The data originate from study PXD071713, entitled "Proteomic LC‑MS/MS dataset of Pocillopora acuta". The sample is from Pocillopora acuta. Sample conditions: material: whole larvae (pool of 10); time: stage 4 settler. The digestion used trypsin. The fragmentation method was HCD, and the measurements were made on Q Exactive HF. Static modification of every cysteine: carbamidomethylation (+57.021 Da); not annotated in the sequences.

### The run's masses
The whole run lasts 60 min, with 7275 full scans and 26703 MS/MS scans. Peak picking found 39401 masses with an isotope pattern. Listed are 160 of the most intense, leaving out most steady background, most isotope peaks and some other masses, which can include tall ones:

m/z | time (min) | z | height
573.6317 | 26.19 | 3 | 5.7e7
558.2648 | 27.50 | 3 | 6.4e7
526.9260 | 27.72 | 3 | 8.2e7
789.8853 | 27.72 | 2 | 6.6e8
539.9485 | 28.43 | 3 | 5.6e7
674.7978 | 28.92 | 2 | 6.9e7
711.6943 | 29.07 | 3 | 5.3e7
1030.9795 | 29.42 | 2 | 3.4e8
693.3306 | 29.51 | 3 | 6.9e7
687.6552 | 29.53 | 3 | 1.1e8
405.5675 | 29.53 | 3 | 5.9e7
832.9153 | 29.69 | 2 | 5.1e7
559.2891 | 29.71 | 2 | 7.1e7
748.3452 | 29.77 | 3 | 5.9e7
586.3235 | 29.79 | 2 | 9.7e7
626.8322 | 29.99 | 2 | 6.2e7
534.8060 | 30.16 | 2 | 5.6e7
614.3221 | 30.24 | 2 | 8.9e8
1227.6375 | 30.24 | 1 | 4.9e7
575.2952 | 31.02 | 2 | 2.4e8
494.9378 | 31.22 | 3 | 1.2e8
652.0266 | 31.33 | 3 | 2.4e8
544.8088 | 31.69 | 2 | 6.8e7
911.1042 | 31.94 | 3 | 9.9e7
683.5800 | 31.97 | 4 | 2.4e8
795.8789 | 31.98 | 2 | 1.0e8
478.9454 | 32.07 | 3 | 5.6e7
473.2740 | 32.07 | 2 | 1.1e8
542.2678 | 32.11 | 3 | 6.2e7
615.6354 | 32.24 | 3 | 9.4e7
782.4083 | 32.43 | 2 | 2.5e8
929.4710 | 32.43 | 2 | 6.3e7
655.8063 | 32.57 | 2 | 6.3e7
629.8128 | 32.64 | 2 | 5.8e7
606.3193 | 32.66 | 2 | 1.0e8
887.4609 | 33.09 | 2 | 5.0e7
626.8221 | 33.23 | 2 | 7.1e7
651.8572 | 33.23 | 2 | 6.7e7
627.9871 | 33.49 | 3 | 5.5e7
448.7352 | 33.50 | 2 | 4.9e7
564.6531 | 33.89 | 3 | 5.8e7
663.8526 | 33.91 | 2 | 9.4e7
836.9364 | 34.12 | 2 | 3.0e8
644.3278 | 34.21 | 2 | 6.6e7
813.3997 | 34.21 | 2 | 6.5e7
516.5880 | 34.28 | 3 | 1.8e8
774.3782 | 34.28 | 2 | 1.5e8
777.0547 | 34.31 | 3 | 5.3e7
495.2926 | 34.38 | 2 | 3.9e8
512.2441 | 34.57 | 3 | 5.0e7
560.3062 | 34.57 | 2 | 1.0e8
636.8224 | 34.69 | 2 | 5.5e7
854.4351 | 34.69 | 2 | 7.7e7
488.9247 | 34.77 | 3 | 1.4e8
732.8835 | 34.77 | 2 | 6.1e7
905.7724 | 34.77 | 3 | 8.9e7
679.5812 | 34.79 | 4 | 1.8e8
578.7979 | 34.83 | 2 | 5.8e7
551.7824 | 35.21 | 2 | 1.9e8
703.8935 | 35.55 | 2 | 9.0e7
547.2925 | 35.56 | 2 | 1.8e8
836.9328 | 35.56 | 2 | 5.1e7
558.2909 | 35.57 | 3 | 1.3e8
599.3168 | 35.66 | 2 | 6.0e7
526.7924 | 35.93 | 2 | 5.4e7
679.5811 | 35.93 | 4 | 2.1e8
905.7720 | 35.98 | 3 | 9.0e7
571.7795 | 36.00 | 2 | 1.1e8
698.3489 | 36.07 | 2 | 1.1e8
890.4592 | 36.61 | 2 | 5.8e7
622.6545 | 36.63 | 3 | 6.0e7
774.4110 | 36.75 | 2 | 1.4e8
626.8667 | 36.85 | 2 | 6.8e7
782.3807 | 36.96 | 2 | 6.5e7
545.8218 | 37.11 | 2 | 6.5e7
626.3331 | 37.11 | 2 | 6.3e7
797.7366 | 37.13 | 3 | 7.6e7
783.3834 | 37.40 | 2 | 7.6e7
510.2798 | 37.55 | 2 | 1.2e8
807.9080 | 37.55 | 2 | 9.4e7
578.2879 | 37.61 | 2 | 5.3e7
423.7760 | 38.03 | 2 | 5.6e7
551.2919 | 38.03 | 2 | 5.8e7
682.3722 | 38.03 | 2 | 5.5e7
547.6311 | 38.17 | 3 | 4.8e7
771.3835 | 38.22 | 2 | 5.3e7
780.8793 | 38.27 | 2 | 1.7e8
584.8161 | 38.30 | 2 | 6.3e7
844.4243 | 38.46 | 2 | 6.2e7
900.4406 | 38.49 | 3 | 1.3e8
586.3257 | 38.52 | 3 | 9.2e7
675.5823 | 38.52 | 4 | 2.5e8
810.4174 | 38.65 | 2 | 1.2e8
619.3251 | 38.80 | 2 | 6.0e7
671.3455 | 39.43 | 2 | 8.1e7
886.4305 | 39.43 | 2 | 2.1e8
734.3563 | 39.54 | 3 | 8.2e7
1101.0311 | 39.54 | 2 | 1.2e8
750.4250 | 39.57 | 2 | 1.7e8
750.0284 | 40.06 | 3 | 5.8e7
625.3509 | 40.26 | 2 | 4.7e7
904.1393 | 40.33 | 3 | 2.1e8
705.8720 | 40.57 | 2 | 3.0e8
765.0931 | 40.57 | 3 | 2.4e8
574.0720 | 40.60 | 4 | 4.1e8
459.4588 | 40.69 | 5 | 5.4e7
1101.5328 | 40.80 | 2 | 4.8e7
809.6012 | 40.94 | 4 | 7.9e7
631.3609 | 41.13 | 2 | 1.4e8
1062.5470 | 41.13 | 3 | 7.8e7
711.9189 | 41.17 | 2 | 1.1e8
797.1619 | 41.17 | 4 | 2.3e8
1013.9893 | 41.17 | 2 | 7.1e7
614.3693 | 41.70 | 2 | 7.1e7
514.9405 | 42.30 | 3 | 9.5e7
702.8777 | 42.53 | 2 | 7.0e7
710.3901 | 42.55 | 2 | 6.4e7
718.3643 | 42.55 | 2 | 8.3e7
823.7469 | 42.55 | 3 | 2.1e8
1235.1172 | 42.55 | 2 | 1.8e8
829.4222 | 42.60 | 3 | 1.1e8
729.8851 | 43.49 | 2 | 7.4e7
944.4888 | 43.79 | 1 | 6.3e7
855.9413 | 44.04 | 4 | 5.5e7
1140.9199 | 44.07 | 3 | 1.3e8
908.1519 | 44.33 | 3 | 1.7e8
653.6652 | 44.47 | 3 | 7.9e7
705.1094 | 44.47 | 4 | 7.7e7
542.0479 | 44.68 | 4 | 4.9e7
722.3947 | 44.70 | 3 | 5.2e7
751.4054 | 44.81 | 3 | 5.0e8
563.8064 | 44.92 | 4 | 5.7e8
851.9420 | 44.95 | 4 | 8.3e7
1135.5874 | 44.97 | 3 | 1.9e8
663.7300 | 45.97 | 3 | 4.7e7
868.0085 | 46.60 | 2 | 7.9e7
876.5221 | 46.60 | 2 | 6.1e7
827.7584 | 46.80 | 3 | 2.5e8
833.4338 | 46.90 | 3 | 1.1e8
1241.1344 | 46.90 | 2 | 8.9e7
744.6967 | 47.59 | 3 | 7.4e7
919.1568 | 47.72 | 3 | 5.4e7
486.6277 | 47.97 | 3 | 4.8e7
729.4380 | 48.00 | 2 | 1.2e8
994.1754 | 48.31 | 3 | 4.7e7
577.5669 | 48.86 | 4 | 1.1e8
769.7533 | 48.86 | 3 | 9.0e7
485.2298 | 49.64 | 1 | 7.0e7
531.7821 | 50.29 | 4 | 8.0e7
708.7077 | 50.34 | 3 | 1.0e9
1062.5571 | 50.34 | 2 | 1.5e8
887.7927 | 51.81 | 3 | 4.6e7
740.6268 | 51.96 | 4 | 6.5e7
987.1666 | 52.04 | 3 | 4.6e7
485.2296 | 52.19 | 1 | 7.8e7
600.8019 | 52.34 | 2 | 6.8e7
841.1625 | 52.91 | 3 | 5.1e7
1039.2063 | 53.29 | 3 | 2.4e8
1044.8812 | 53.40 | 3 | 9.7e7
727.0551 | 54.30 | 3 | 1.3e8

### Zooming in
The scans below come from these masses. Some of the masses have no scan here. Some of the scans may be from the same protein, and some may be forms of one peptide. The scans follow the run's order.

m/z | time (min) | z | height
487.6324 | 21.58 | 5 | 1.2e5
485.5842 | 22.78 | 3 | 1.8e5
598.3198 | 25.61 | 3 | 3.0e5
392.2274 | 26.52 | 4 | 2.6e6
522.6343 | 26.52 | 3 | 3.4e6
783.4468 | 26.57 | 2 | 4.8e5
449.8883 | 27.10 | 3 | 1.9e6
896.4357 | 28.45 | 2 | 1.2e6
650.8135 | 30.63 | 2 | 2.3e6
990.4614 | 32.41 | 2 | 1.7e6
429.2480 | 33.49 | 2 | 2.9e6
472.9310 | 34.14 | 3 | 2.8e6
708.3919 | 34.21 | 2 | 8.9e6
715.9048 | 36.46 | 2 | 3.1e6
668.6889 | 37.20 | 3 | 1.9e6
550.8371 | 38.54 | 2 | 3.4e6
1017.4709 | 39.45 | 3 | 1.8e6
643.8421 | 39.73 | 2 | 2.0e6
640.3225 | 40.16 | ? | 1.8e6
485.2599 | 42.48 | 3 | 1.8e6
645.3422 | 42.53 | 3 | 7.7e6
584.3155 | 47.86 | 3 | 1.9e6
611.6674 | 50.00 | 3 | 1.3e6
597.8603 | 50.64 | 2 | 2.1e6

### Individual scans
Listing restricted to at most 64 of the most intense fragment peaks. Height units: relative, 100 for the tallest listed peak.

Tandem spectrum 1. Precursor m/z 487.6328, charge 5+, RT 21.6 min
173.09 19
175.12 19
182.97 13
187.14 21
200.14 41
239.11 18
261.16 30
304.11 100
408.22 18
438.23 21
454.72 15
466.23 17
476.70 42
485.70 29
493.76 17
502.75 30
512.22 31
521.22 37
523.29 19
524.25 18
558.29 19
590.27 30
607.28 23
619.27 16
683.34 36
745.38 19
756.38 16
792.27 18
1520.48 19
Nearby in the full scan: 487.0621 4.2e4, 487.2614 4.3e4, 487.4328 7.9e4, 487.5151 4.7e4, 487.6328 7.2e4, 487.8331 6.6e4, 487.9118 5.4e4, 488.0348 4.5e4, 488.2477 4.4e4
Fragment matches: 261.16 [y2 +NK] | 408.22 [y3 +F] | 466.23 [y8(2+)] | 558.29 [y10(2+) +AL] | 485.70 [b9(2+)] | 521.22 [b10(2+) +A] | 590.27 [b16(3+)] | 619.27 [b17(3+) +S] | 476.70 [b9-H2O(2+)] | 512.22 [b10-H2O(2+)]
Possible sequences: {"IDHAHHDGSAYNALHESVAFNK as its M+1 isotope": "probable"}
From: alkaline phosphatase (pdam_00002061, A0A3M6TXG0, Pocillopora damicornis)

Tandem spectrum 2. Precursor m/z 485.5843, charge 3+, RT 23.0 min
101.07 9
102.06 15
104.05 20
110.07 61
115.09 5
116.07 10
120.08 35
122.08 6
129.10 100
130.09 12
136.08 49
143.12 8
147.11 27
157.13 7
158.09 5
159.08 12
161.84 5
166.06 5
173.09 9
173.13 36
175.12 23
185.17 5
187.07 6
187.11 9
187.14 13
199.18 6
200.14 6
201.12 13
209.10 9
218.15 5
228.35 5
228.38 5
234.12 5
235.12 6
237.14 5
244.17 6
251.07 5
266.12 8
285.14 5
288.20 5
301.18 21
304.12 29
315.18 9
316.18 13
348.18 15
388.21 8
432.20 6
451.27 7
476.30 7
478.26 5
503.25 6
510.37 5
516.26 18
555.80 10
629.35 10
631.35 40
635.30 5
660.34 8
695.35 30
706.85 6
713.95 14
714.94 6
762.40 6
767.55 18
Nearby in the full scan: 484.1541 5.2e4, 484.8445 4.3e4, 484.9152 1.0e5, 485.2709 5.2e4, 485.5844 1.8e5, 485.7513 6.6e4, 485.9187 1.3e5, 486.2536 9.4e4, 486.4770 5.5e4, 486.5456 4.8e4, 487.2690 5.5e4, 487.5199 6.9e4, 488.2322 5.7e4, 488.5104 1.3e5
Fragment matches: 175.12 [y1 +R] | 288.20 [y2 +I] | 451.27 [y3 +Y] | 695.35 [y5 +PM[Oxidation]] | 348.18 [y5(2+)] | 388.21 [b3 +LHH] | 516.26 [b4 +Q] | 629.35 [b5 +L] | 315.18 [b5(2+)] | 158.09 [y1-NH3] | 631.35 [y5-CH4SO] | 316.18 [y5-CH4SO(2+)] | 101.07 [imm(Q)] | 104.05 [imm(M)] | 110.07 [imm(H)] | 136.08 [imm(Y)]
Possible sequences: {"LHHQLMPM[Oxidation]YIR": "secure"}
From: Gamma-glutamyltransferase (pdam_00021829, A0A3M6UZ92, Pocillopora damicornis)

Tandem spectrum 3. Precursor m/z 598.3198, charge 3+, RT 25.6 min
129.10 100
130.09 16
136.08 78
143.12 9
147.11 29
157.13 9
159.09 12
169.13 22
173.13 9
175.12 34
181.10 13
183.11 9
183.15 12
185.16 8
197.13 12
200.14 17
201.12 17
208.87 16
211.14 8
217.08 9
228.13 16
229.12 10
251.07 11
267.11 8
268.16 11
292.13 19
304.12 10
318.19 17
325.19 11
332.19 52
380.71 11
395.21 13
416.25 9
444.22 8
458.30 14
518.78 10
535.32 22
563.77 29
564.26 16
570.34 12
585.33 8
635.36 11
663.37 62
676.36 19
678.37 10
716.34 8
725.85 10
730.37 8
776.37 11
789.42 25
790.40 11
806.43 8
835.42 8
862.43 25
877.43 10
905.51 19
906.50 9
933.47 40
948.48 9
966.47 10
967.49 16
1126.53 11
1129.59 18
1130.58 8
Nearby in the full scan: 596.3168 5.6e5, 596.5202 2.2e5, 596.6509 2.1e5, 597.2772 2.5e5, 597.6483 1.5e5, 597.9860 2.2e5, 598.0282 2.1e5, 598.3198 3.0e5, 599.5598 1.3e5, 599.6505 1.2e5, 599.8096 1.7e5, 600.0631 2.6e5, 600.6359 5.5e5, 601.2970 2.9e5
Fragment matches: 175.12 [y1 +R] | 444.22 [y4 +PGD] | 1126.53 [y10] | 563.77 [y10(2+)] | 725.85 [y13(2+) +PLN] | 228.13 [b2 +QV] | 200.14 [a2]
Possible sequences: {"QVIPLNPPAECKPGDR as its M+2 isotope": "outside chance"}
From: Tyrosine--tRNA ligase (PMEA_00009030, A0AAU9WPR4, Pocillopora meandrina), if the peptide is right

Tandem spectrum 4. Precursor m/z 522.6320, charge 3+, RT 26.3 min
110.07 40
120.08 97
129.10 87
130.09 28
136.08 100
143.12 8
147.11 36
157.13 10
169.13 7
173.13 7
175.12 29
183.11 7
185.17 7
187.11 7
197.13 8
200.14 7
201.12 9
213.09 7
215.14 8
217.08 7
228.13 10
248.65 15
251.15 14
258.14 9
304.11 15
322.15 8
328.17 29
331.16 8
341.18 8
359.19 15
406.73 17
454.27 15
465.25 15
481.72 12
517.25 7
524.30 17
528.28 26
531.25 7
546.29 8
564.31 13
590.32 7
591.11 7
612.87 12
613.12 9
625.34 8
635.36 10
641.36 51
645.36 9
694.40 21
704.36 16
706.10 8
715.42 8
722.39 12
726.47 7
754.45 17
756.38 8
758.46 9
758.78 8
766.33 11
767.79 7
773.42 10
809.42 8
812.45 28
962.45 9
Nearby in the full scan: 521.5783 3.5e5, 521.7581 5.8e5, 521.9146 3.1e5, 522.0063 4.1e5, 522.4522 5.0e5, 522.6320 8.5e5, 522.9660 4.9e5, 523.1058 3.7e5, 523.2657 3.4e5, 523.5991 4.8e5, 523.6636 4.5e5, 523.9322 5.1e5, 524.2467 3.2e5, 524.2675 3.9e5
Fragment matches: 147.11 [y1 +K] | 546.29 [y5] | 645.36 [y6 +V] | 773.42 [y7 +Q] | 328.17 [b3 +RGN] | 524.30 [b5 +PV] | 694.40 [b7 +LG] | 129.10 [y1-H2O] | 130.09 [y1-NH3] | 187.11 [y2-NH3] | 528.28 [y5-H2O] | 756.38 [y7-NH3]
Possible sequences: {"RGNPVLGVQVQVDGK": "secure"}
From: alkaline phosphatase (pdam_00002061, A0A3M6TXG0, Pocillopora damicornis)

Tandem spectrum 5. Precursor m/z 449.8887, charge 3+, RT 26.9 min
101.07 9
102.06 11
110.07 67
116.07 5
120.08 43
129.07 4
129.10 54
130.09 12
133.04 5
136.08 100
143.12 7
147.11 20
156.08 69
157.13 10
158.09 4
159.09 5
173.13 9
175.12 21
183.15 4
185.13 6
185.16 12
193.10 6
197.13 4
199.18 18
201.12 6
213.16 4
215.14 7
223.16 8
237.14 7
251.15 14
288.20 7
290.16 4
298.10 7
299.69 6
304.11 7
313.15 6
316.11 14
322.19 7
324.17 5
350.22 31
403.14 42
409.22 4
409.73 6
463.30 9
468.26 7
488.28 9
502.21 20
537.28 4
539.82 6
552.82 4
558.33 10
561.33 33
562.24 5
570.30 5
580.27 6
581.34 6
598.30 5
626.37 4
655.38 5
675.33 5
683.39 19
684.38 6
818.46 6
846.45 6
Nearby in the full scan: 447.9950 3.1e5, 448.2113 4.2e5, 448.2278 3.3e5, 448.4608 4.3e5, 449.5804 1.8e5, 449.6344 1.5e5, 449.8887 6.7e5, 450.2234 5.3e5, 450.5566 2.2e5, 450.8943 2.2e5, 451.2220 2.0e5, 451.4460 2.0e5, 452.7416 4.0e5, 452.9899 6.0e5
Fragment matches: nothing assigned
Possible sequences: no peptide assigned

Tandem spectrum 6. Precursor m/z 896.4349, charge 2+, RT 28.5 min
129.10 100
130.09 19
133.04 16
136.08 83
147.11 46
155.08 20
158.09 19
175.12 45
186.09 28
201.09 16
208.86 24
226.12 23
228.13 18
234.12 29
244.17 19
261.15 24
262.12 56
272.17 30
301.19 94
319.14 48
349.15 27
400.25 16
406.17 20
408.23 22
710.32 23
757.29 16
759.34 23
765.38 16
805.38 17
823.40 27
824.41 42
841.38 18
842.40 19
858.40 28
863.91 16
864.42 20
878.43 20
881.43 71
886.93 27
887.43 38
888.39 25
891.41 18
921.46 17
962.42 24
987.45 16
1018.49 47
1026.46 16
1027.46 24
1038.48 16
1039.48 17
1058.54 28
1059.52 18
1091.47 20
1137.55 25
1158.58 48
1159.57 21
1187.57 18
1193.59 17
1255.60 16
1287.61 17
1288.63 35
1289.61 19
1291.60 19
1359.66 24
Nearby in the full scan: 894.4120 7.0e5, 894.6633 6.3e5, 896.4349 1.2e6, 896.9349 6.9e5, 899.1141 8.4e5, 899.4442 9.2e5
Fragment matches: 147.11 [y1 +K] | 301.19 [y3 +PG] | 400.25 [y4 +V] | 1158.58 [y11] | 186.09 [b2 +NA] | 349.15 [b3 +Y] | 406.17 [b4 +G] | 129.10 [y1-H2O] | 130.09 [y1-NH3] | 158.09 [a2] | 887.43 [p-H2O(2+)] | 136.08 [imm(Y)]
Possible sequences: {"NAYGVEPSESNMIVPGK": "secure"}
From: Gamma-glutamyltransferase (pdam_00021829, A0A3M6UZ92, Pocillopora damicornis)

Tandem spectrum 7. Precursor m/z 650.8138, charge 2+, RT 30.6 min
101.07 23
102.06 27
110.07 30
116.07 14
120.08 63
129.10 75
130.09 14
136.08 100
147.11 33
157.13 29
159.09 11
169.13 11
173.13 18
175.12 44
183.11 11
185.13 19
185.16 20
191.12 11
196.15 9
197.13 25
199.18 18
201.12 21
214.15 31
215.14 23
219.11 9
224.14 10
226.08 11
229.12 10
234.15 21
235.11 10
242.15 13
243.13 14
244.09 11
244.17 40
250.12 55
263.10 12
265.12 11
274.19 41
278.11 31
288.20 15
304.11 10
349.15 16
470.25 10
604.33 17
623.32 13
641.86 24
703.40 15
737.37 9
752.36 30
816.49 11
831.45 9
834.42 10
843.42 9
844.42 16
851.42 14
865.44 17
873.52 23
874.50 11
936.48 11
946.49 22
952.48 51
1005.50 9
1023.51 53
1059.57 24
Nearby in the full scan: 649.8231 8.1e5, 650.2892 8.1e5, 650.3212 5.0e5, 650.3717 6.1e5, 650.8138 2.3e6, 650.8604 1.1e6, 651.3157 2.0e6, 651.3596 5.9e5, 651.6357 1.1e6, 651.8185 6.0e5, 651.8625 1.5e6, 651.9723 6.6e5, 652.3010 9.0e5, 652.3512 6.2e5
Fragment matches: 175.12 [y1 +R] | 623.32 [y5] | 752.36 [y6 +E] | 865.44 [y7 +L] | 952.48 [y8 +S] | 1023.51 [y9 +A] | 278.11 [b2 +NY] | 349.15 [b3 +A] | 1005.50 [y9-H2O] | 250.12 [a2] | 102.06 [imm(E)] | 120.08 [imm(F)] | 136.08 [imm(Y)]
Possible sequences: {"NYASLEETFAR": "secure"}
From: Tyrosine--tRNA ligase (PMEA_00009030, A0AAU9WPR4, Pocillopora meandrina)
Looks chimeric with: QLLDQVEQISK, 2+, precursor 650.86. Ions: 147.11 [y1] | 234.15 [y2] | 242.15 [b2] | 604.33 [y5] | 703.40 [y6] | 831.45 [y7] | 946.49 [y8] | 1059.57 [y9]

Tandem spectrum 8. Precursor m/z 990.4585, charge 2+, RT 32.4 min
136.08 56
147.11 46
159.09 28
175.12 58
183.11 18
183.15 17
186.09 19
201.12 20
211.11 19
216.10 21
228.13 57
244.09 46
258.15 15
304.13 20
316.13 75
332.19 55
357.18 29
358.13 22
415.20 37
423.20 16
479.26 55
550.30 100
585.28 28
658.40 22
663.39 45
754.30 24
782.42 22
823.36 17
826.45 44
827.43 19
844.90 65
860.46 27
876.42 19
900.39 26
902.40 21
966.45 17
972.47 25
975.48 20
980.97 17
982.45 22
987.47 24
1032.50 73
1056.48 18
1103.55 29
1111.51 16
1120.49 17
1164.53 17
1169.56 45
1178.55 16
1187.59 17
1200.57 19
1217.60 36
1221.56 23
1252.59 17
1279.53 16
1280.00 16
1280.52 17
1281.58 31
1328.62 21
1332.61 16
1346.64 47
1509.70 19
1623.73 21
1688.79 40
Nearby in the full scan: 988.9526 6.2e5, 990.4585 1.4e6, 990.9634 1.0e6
Fragment matches: 147.11 [y1 +K] | 332.19 [y3 +GQ] | 479.26 [y4 +F] | 550.30 [y5 +A] | 663.39 [y6 +I] | 826.45 [y7 +Y] | 1103.55 [y9 +NY] | 1217.60 [y10 +N] | 1346.64 [y11 +E] | 1509.70 [y12 +Y] | 228.13 [b2 +IN] | 357.18 [b3 +E] | 258.15 [y2-NH3] | 1200.57 [y10-NH3] | 1328.62 [y11-H2O] | 211.11 [b2-NH3] | 136.08 [imm(Y)]
Possible sequences: {"INENYENNYYIAFGQK": "secure"}
From: Phospholipase B-like (pdam_00011015, A0A3M6TWW9, Pocillopora damicornis)

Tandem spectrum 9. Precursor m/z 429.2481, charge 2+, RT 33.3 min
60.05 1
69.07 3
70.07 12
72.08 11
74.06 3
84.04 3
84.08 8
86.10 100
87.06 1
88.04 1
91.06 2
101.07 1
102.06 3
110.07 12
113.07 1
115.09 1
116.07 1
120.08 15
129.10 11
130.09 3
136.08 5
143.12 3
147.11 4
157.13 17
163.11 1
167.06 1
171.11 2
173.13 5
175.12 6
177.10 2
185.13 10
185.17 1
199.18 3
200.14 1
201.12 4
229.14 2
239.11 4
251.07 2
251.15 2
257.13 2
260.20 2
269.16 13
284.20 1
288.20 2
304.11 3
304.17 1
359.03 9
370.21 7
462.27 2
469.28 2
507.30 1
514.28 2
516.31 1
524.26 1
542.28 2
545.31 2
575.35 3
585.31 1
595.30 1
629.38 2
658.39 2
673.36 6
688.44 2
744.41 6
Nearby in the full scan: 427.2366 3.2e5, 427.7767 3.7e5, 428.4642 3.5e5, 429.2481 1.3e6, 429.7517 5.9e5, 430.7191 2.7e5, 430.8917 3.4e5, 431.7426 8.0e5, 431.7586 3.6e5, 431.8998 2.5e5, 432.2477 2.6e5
Fragment matches: 175.12 [y1 +R] | 304.17 [y2 +E] | 545.31 [y4 +LQ] | 673.36 [y5 +Q] | 744.41 [y6 +A] | 185.13 [b2 +LA] | 157.13 [a2] | 370.21 [internal QLQ] | 84.04 [imm(E-H2O)] | 86.10 [imm(L/I)] | 101.07 [imm(Q)] | 102.06 [imm(E)]
Possible sequences: {"LAQLQER": "uncertain"}
From: IQ domain-containing protein E (pdam_00019303, A0A3M6TVY0, Pocillopora damicornis), if the peptide is right

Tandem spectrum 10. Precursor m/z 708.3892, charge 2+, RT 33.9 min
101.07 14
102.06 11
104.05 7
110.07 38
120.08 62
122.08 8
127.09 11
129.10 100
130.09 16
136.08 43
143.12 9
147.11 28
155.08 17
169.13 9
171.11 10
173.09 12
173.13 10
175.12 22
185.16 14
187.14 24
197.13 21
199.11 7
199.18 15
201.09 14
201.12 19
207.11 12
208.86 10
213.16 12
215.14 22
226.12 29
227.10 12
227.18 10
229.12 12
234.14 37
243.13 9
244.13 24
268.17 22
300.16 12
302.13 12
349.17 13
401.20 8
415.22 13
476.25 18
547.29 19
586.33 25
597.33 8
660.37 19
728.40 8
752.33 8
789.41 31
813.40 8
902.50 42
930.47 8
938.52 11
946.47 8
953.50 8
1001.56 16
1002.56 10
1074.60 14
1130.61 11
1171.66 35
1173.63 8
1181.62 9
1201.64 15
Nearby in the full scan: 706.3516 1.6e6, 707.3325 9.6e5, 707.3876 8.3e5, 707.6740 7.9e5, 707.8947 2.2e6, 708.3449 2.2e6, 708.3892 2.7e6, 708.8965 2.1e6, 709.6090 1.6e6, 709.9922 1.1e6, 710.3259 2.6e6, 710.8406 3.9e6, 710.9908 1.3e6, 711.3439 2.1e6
Fragment matches: 147.11 [y1 +K] | 234.14 [y2 +S] | 349.17 [y3 +D] | 1074.60 [y10] | 1171.66 [y11 +P] | 586.33 [y11(2+)] | 244.13 [b2 +KD] | 129.10 [y1-H2O] | 130.09 [y1-NH3] | 226.12 [b2-H2O] | 227.10 [b2-NH3] | 268.17 [internal PGL] | 597.33 [internal PGLSEL] | 102.06 [imm(E)]
Possible sequences: {"KDPGLSELLLDSK as its M+1 isotope": "favoured"}
From: Gamma-glutamyltransferase (pdam_00021829, A0A3M6UZ92, Pocillopora damicornis), if the peptide is right

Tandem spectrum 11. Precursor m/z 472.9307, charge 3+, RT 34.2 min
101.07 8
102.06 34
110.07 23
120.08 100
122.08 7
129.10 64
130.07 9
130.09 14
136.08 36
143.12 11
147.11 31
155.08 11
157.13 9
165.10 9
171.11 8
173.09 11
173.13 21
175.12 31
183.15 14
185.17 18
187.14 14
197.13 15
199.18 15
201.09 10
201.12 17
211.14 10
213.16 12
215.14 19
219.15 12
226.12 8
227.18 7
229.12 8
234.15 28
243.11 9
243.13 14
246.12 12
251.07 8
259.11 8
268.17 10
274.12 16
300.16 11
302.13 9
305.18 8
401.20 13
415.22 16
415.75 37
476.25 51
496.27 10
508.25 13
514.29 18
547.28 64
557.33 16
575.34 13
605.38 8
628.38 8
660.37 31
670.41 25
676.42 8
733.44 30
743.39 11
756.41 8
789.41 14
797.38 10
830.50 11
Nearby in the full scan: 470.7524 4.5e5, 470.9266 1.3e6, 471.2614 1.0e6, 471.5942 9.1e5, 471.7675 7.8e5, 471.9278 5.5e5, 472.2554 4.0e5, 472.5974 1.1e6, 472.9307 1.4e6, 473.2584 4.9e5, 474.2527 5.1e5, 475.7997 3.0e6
Fragment matches: 147.11 [y1 +K] | 234.15 [y2 +S] | 575.34 [y5 +LLD] | 129.10 [y1-H2O] | 130.09 [y1-NH3] | 557.33 [y5-H2O] | 670.41 [y6-H2O] | 226.12 [b2-H2O] | 102.06 [imm(E)]
Possible sequences: {"KDPGLSELLLDSK as its M+2 isotope": "uncertain", "LKSLDLDGVPMTK": "outside chance"}
More than one peptide fits the precursor and some of the fragments.
From: Gamma-glutamyltransferase (pdam_00021829, A0A3M6UZ92, Pocillopora damicornis), if the peptide is right

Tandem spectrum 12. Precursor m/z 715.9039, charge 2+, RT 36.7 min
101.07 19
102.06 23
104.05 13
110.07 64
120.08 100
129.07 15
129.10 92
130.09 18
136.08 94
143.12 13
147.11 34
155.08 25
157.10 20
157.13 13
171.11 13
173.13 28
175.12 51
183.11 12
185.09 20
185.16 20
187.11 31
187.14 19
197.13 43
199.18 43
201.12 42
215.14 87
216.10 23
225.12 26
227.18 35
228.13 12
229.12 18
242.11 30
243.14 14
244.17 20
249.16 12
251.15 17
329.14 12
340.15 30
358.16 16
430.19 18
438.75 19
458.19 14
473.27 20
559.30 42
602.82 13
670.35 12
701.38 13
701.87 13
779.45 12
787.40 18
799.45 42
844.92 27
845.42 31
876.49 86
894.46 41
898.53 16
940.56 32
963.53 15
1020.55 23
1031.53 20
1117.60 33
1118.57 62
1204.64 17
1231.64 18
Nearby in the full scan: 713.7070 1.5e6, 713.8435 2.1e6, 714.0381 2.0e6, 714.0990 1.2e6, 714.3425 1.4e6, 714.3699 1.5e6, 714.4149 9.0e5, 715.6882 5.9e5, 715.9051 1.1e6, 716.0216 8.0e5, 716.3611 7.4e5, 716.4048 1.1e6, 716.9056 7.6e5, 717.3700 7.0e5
Fragment matches: 175.12 [y1 +R] | 779.45 [y7] | 876.49 [y8 +P] | 438.75 [y8(2+)] | 963.53 [y9 +S] | 1020.55 [y10 +G] | 1117.60 [y11 +P] | 559.30 [y11(2+)] | 1204.64 [y12 +S] | 602.82 [y12(2+)] | 227.18 [b2 +LL] | 473.27 [y9-H2O(2+)] | 199.18 [a2] | 242.11 [internal SPG] | 329.14 [internal SPGS] | 120.08 [imm(F)]
Possible sequences: {"LLSPGSPSGSFLIR": "secure"}
From: Tyrosine-protein kinase (PMEA_00004036, A0AAU9WI66, Pocillopora meandrina)

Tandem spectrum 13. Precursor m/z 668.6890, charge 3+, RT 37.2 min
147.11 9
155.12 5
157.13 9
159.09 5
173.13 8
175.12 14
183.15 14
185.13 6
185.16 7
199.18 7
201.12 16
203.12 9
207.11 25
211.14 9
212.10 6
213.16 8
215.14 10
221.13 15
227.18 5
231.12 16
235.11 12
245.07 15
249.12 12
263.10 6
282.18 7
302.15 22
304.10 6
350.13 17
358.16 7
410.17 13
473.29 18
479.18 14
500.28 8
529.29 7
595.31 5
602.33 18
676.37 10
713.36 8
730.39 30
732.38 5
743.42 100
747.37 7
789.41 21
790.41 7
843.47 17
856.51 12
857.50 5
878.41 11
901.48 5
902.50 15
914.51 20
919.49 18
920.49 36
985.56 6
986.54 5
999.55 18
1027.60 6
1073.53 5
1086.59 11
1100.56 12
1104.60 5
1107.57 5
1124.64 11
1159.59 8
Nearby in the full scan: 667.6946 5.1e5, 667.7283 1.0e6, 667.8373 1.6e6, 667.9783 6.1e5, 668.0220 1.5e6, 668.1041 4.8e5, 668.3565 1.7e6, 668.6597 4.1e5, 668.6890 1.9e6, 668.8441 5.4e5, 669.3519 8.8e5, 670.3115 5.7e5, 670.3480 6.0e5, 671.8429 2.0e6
Fragment matches: 175.12 [y1 +R] | 473.29 [y4 +GLQ] | 602.33 [y5 +E] | 730.39 [y6 +Q] | 843.47 [y7 +I] | 914.51 [y8 +A] | 1124.64 [y10 +PL] | 747.37 [b6] | 878.41 [b7 +M] | 1159.59 [b10 +PLA] | 713.36 [y6-NH3] | 201.12 [a2] | 282.18 [internal PLA]
Possible sequences: {"IDKDFQMPLAIQEGLQR as its M+2 isotope": "secure"}
From: Gamma-glutamyltransferase (pdam_00021829, A0A3M6UZ92, Pocillopora damicornis)

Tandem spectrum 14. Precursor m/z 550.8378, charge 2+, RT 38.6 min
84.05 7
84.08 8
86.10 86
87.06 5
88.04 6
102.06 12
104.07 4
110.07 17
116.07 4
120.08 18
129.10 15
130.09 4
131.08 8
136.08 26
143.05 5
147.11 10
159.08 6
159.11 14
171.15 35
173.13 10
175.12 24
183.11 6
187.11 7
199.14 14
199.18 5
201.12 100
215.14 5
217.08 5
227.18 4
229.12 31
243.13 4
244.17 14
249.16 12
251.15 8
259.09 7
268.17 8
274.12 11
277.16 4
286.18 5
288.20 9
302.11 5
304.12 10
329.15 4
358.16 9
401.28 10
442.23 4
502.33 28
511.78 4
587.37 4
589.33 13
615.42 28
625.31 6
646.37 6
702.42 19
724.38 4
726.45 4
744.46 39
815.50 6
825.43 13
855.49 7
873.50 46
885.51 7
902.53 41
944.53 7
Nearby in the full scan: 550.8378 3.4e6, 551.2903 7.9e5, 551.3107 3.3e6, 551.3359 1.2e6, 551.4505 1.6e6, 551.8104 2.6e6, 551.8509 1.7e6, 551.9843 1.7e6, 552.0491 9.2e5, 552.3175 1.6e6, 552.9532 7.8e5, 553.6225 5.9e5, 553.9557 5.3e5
Fragment matches: 175.12 [y1 +R] | 589.33 [y5] | 702.42 [y6 +L] | 815.50 [y7 +I] | 902.53 [y8 +S] | 199.14 [b2 +VV] | 286.18 [b3 +S] | 885.51 [y8-NH3] | 268.17 [b3-H2O] | 171.15 [a2] | 84.05 [imm(E-H2O)] | 86.10 [imm(L/I)] | 102.06 [imm(E)]
Possible sequences: {"VVSILTLAER": "secure"}
From: alkaline phosphatase (pdam_00002061, A0A3M6TXG0, Pocillopora damicornis)
Looks chimeric with: DLEELTLIR, 2+, precursor 551.31. Ions: 229.12 [b2] | 288.20 [y2] | 358.16 [b3] | 401.28 [y3] | 502.33 [y4] | 615.42 [y5] | 744.46 [y6] | 873.50 [y7]

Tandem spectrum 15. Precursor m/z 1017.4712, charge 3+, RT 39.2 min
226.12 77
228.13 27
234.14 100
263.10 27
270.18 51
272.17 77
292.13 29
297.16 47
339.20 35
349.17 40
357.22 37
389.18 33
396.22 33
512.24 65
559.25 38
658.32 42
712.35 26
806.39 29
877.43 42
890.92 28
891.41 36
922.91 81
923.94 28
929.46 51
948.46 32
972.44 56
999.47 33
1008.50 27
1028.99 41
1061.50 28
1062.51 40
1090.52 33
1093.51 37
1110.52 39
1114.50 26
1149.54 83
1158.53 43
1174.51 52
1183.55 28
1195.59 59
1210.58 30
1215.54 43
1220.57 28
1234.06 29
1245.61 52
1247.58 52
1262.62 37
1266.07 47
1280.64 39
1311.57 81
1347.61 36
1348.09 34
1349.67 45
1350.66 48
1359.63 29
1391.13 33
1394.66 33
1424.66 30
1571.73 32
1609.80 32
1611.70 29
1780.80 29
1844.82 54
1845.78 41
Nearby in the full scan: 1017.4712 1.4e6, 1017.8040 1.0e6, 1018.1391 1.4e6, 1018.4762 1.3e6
Fragment matches: nothing assigned
Possible sequences: no reliable match

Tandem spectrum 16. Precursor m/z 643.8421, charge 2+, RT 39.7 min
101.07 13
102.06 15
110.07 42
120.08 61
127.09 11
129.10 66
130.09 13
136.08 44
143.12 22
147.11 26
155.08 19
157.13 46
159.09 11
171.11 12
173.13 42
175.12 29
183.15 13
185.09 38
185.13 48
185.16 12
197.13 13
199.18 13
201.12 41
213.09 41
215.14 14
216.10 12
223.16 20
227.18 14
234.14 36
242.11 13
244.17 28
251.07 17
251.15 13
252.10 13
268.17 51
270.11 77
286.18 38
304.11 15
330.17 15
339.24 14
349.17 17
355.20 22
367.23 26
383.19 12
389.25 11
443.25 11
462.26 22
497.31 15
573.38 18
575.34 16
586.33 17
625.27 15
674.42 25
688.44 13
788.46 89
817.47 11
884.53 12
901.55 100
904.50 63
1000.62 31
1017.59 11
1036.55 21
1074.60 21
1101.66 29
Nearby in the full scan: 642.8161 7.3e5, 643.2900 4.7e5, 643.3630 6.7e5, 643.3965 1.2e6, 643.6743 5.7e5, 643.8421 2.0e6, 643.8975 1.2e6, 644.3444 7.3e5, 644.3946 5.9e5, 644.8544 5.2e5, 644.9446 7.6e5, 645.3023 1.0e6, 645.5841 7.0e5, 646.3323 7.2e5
Fragment matches: 147.11 [y1 +K] | 234.14 [y2 +S] | 349.17 [y3 +D] | 462.26 [y4 +L] | 575.34 [y5 +L] | 817.47 [y7 +EL] | 904.50 [y8 +S] | 1017.59 [y9 +L] | 1074.60 [y10 +G] | 586.33 [y11(2+) +P] | 213.09 [b2 +DP] | 270.11 [b3 +G] | 383.19 [b4 +L] | 129.10 [y1-H2O] | 130.09 [y1-NH3] | 252.10 [b3-H2O] | 185.09 [a2] | 242.11 [a3] | 355.20 [a4] | 268.17 [internal PGL] | 330.17 [internal LSE] | 443.25 [internal LSEL] | 102.06 [imm(E)]
Possible sequences: {"DPGLSELLLDSK": "probable"}
From: Gamma-glutamyltransferase (pdam_00021829, A0A3M6UZ92, Pocillopora damicornis)
Looks chimeric with: ALTVLNTALLTR, 2+, precursor 643.39. Ions: 175.12 [y1] | 185.13 [b2] | 286.18 [b3] | 389.25 [y3] | 674.42 [y6] | 788.46 [y7] | 901.55 [y8] | 1000.62 [y9] | 1101.66 [y10]

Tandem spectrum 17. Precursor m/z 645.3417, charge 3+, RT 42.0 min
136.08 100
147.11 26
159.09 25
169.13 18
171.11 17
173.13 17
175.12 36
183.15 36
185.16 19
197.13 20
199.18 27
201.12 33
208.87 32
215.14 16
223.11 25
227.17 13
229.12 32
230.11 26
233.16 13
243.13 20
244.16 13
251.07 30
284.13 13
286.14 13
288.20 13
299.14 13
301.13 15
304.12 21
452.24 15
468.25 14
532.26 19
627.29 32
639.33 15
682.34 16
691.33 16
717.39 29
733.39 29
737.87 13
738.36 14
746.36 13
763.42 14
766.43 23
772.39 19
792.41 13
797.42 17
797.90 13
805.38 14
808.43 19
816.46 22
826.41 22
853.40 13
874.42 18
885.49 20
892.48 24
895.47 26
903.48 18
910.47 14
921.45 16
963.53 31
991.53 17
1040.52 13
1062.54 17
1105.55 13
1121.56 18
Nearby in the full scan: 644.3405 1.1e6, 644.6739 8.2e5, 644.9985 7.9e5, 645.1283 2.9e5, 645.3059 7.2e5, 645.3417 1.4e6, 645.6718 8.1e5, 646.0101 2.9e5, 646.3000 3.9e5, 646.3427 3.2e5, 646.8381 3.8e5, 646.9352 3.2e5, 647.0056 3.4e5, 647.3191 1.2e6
Fragment matches: 147.11 [y1 +K] | 808.43 [y7] | 895.47 [y8 +S] | 639.33 [y12(2+)] | 171.11 [b2 +LG] | 136.08 [imm(Y)] | 159.09 [imm(W)]
Possible sequences: {"LGASATGVPGEVSGYLAAWK": "probable"}
From: Gamma-glutamyltransferase (pdam_00021829, A0A3M6UZ92, Pocillopora damicornis)

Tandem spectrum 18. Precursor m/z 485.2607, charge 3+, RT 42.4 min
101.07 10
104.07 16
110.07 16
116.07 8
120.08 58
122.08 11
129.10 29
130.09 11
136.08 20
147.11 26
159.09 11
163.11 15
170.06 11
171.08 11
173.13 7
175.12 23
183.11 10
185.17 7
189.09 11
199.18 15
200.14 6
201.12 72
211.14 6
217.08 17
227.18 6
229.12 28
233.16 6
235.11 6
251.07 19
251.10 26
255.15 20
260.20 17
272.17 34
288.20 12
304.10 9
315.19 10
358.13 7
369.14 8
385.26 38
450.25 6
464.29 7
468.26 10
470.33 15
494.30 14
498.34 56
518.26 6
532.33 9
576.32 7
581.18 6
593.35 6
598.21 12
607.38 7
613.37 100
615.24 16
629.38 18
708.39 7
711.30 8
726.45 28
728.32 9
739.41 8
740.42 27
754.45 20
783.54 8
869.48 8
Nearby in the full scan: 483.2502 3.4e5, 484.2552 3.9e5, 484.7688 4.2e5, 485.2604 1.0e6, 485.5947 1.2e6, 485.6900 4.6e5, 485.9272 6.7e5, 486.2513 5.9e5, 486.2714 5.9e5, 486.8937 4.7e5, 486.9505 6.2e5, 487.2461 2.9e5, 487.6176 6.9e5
Fragment matches: 175.12 [y1 +R] | 272.17 [y2 +P] | 385.26 [y3 +L] | 498.34 [y4 +I] | 613.37 [y5 +D] | 726.45 [y6 +L] | 358.13 [b3 +NDQ] | 615.24 [b6 +GEA] | 728.32 [b7 +L] | 255.15 [y2-NH3] | 598.21 [b6-NH3] | 711.30 [b7-NH3] | 101.07 [imm(Q)]
Possible sequences: {"NDQGEALLDILPR": "secure"}
From: Uncharacterized protein (pdam_00004047, A0A3M6UC29, Pocillopora damicornis)

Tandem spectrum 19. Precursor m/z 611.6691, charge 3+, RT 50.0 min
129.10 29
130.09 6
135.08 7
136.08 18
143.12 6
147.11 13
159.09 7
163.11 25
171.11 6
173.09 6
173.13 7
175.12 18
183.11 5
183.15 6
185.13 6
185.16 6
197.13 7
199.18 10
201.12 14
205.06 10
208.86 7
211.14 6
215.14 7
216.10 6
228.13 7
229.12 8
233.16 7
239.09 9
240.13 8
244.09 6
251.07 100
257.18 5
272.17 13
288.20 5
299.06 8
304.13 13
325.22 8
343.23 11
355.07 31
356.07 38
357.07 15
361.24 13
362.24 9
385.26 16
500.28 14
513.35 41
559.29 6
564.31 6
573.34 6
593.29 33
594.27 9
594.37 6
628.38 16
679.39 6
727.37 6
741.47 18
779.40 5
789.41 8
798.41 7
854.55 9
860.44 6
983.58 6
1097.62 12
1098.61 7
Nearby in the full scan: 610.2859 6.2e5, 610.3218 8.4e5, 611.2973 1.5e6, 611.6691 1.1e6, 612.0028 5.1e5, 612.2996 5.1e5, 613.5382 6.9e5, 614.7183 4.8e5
Fragment matches: 147.11 [y1 +K] | 513.35 [y4 +PIR] | 257.18 [y4(2+)] | 628.38 [y5 +D] | 741.47 [y6 +L] | 854.55 [y7 +L] | 983.58 [y8 +E] | 1097.62 [y9 +N] | 679.39 [y11(2+) +FL] | 205.06 [b2 +M[Oxidation]G] | 304.13 [b3 +V] | 129.10 [y1-H2O] | 130.09 [y1-NH3] | 362.24 [y6-H2O(2+)] | 240.13 [b3-CH4SO] | 559.29 [b6-CH4SO]
Possible sequences: {"M[Oxidation]GVTAFLNELLDPIRK": "secure"}
From: Tyrosine--tRNA ligase (PMEA_00009030, A0AAU9WPR4, Pocillopora meandrina)

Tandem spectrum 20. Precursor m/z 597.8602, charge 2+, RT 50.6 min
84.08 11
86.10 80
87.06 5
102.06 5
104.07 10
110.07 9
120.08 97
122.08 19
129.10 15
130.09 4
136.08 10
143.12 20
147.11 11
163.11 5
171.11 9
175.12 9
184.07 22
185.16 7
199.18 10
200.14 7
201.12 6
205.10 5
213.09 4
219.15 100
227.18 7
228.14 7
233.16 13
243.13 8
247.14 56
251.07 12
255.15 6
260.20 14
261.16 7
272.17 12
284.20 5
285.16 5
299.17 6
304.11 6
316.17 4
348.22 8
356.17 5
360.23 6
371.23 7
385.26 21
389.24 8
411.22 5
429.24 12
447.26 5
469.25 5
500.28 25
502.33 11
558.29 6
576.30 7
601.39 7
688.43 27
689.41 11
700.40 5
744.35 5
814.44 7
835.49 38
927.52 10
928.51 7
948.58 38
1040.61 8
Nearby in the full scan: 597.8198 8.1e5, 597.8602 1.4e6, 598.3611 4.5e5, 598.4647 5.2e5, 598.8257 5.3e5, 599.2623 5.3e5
Fragment matches: 147.11 [y1 +K] | 260.20 [y2 +I] | 389.24 [y3 +E] | 502.33 [y4 +L] | 601.39 [y5 +V] | 688.43 [y6 +S] | 835.49 [y7 +F] | 948.58 [y8 +I] | 247.14 [b2 +FV] | 360.23 [b3 +I] | 129.10 [y1-H2O] | 130.09 [y1-NH3] | 371.23 [y3-H2O] | 219.15 [a2] | 233.16 [internal IF-CO] | 243.13 [internal LE] | 261.16 [internal IF] | 429.24 [internal SVLE] | 447.26 [internal VIFS] | 84.08 [imm(K-NH3)] | 86.10 [imm(L/I)] | 102.06 [imm(E)] | 120.08 [imm(F)]
Possible sequences: {"FVIFSVLEIK": "secure"}
From: Tyrosine--tRNA ligase (PMEA_00009030, A0AAU9WPR4, Pocillopora meandrina)

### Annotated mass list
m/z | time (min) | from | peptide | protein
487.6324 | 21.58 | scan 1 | IDHAHHDGSAYNALHESVAFNK as its M+1 isotope | alkaline phosphatase (A0A3M6TXG0)
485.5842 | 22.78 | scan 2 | LHHQLMPM[Oxidation]YIR | Gamma-glutamyltransferase (A0A3M6UZ92)
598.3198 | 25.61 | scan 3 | QVIPLNPPAECKPGDR as its M+2 isotope (only a guess) | Tyrosine--tRNA ligase (A0AAU9WPR4), if the peptide is right
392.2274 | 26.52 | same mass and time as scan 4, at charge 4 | RGNPVLGVQVQVDGK | alkaline phosphatase (A0A3M6TXG0)
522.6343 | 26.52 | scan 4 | RGNPVLGVQVQVDGK | alkaline phosphatase (A0A3M6TXG0)
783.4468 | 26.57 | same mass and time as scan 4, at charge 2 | RGNPVLGVQVQVDGK | alkaline phosphatase (A0A3M6TXG0)
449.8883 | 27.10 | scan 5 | no label | -
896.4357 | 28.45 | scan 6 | NAYGVEPSESNMIVPGK | Gamma-glutamyltransferase (A0A3M6UZ92)
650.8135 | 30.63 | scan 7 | NYASLEETFAR | Tyrosine--tRNA ligase (A0AAU9WPR4)
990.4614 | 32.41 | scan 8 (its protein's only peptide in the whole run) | INENYENNYYIAFGQK | Phospholipase B-like (A0A3M6TWW9) (rests on one peptide)
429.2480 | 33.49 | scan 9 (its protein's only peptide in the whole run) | LAQLQER (uncertain) | IQ domain-containing protein E (A0A3M6TVY0), if the peptide is right (rests on one peptide)
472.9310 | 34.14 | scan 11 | KDPGLSELLLDSK as its M+2 isotope (uncertain) | Gamma-glutamyltransferase (A0A3M6UZ92), if the peptide is right
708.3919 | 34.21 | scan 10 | KDPGLSELLLDSK as its M+1 isotope (uncertain) | Gamma-glutamyltransferase (A0A3M6UZ92), if the peptide is right
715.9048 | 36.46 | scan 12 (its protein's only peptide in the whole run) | LLSPGSPSGSFLIR | Tyrosine-protein kinase (A0AAU9WI66) (rests on one peptide)
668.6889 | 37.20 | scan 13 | IDKDFQMPLAIQEGLQR as its M+2 isotope | Gamma-glutamyltransferase (A0A3M6UZ92)
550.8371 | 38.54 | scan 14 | VVSILTLAER | alkaline phosphatase (A0A3M6TXG0)
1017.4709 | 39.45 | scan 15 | no label | -
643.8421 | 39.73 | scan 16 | DPGLSELLLDSK | Gamma-glutamyltransferase (A0A3M6UZ92)
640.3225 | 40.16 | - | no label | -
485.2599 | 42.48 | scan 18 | NDQGEALLDILPR | Uncharacterized protein (A0A3M6UC29)
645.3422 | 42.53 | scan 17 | LGASATGVPGEVSGYLAAWK | Gamma-glutamyltransferase (A0A3M6UZ92)
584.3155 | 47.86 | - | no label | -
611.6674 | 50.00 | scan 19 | M[Oxidation]GVTAFLNELLDPIRK | Tyrosine--tRNA ligase (A0AAU9WPR4)
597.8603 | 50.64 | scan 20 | FVIFSVLEIK | Tyrosine--tRNA ligase (A0AAU9WPR4)

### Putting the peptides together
- Scans 1, 4 and 14: 3 peptides of alkaline phosphatase (pdam_00002061, A0A3M6TXG0, Pocillopora damicornis). These scans cover residues 148-157, 346-367 and 401-415 of its 547 residues.
- Scans 2, 6, 13, 16 and 17: 5 peptides of Gamma-glutamyltransferase (pdam_00021829, A0A3M6UZ92, Pocillopora damicornis). These scans cover residues 160-179, 223-234, 957-973 and 1030-1057 of its 1124 residues. Scans 10 and 11 may belong here too.
- Scans 7, 19 and 20: 3 peptides of Tyrosine--tRNA ligase (PMEA_00009030, A0AAU9WPR4, Pocillopora meandrina). These scans cover residues 310-319, 340-350 and 360-375 of its 580 residues. Scan 3 may belong here too.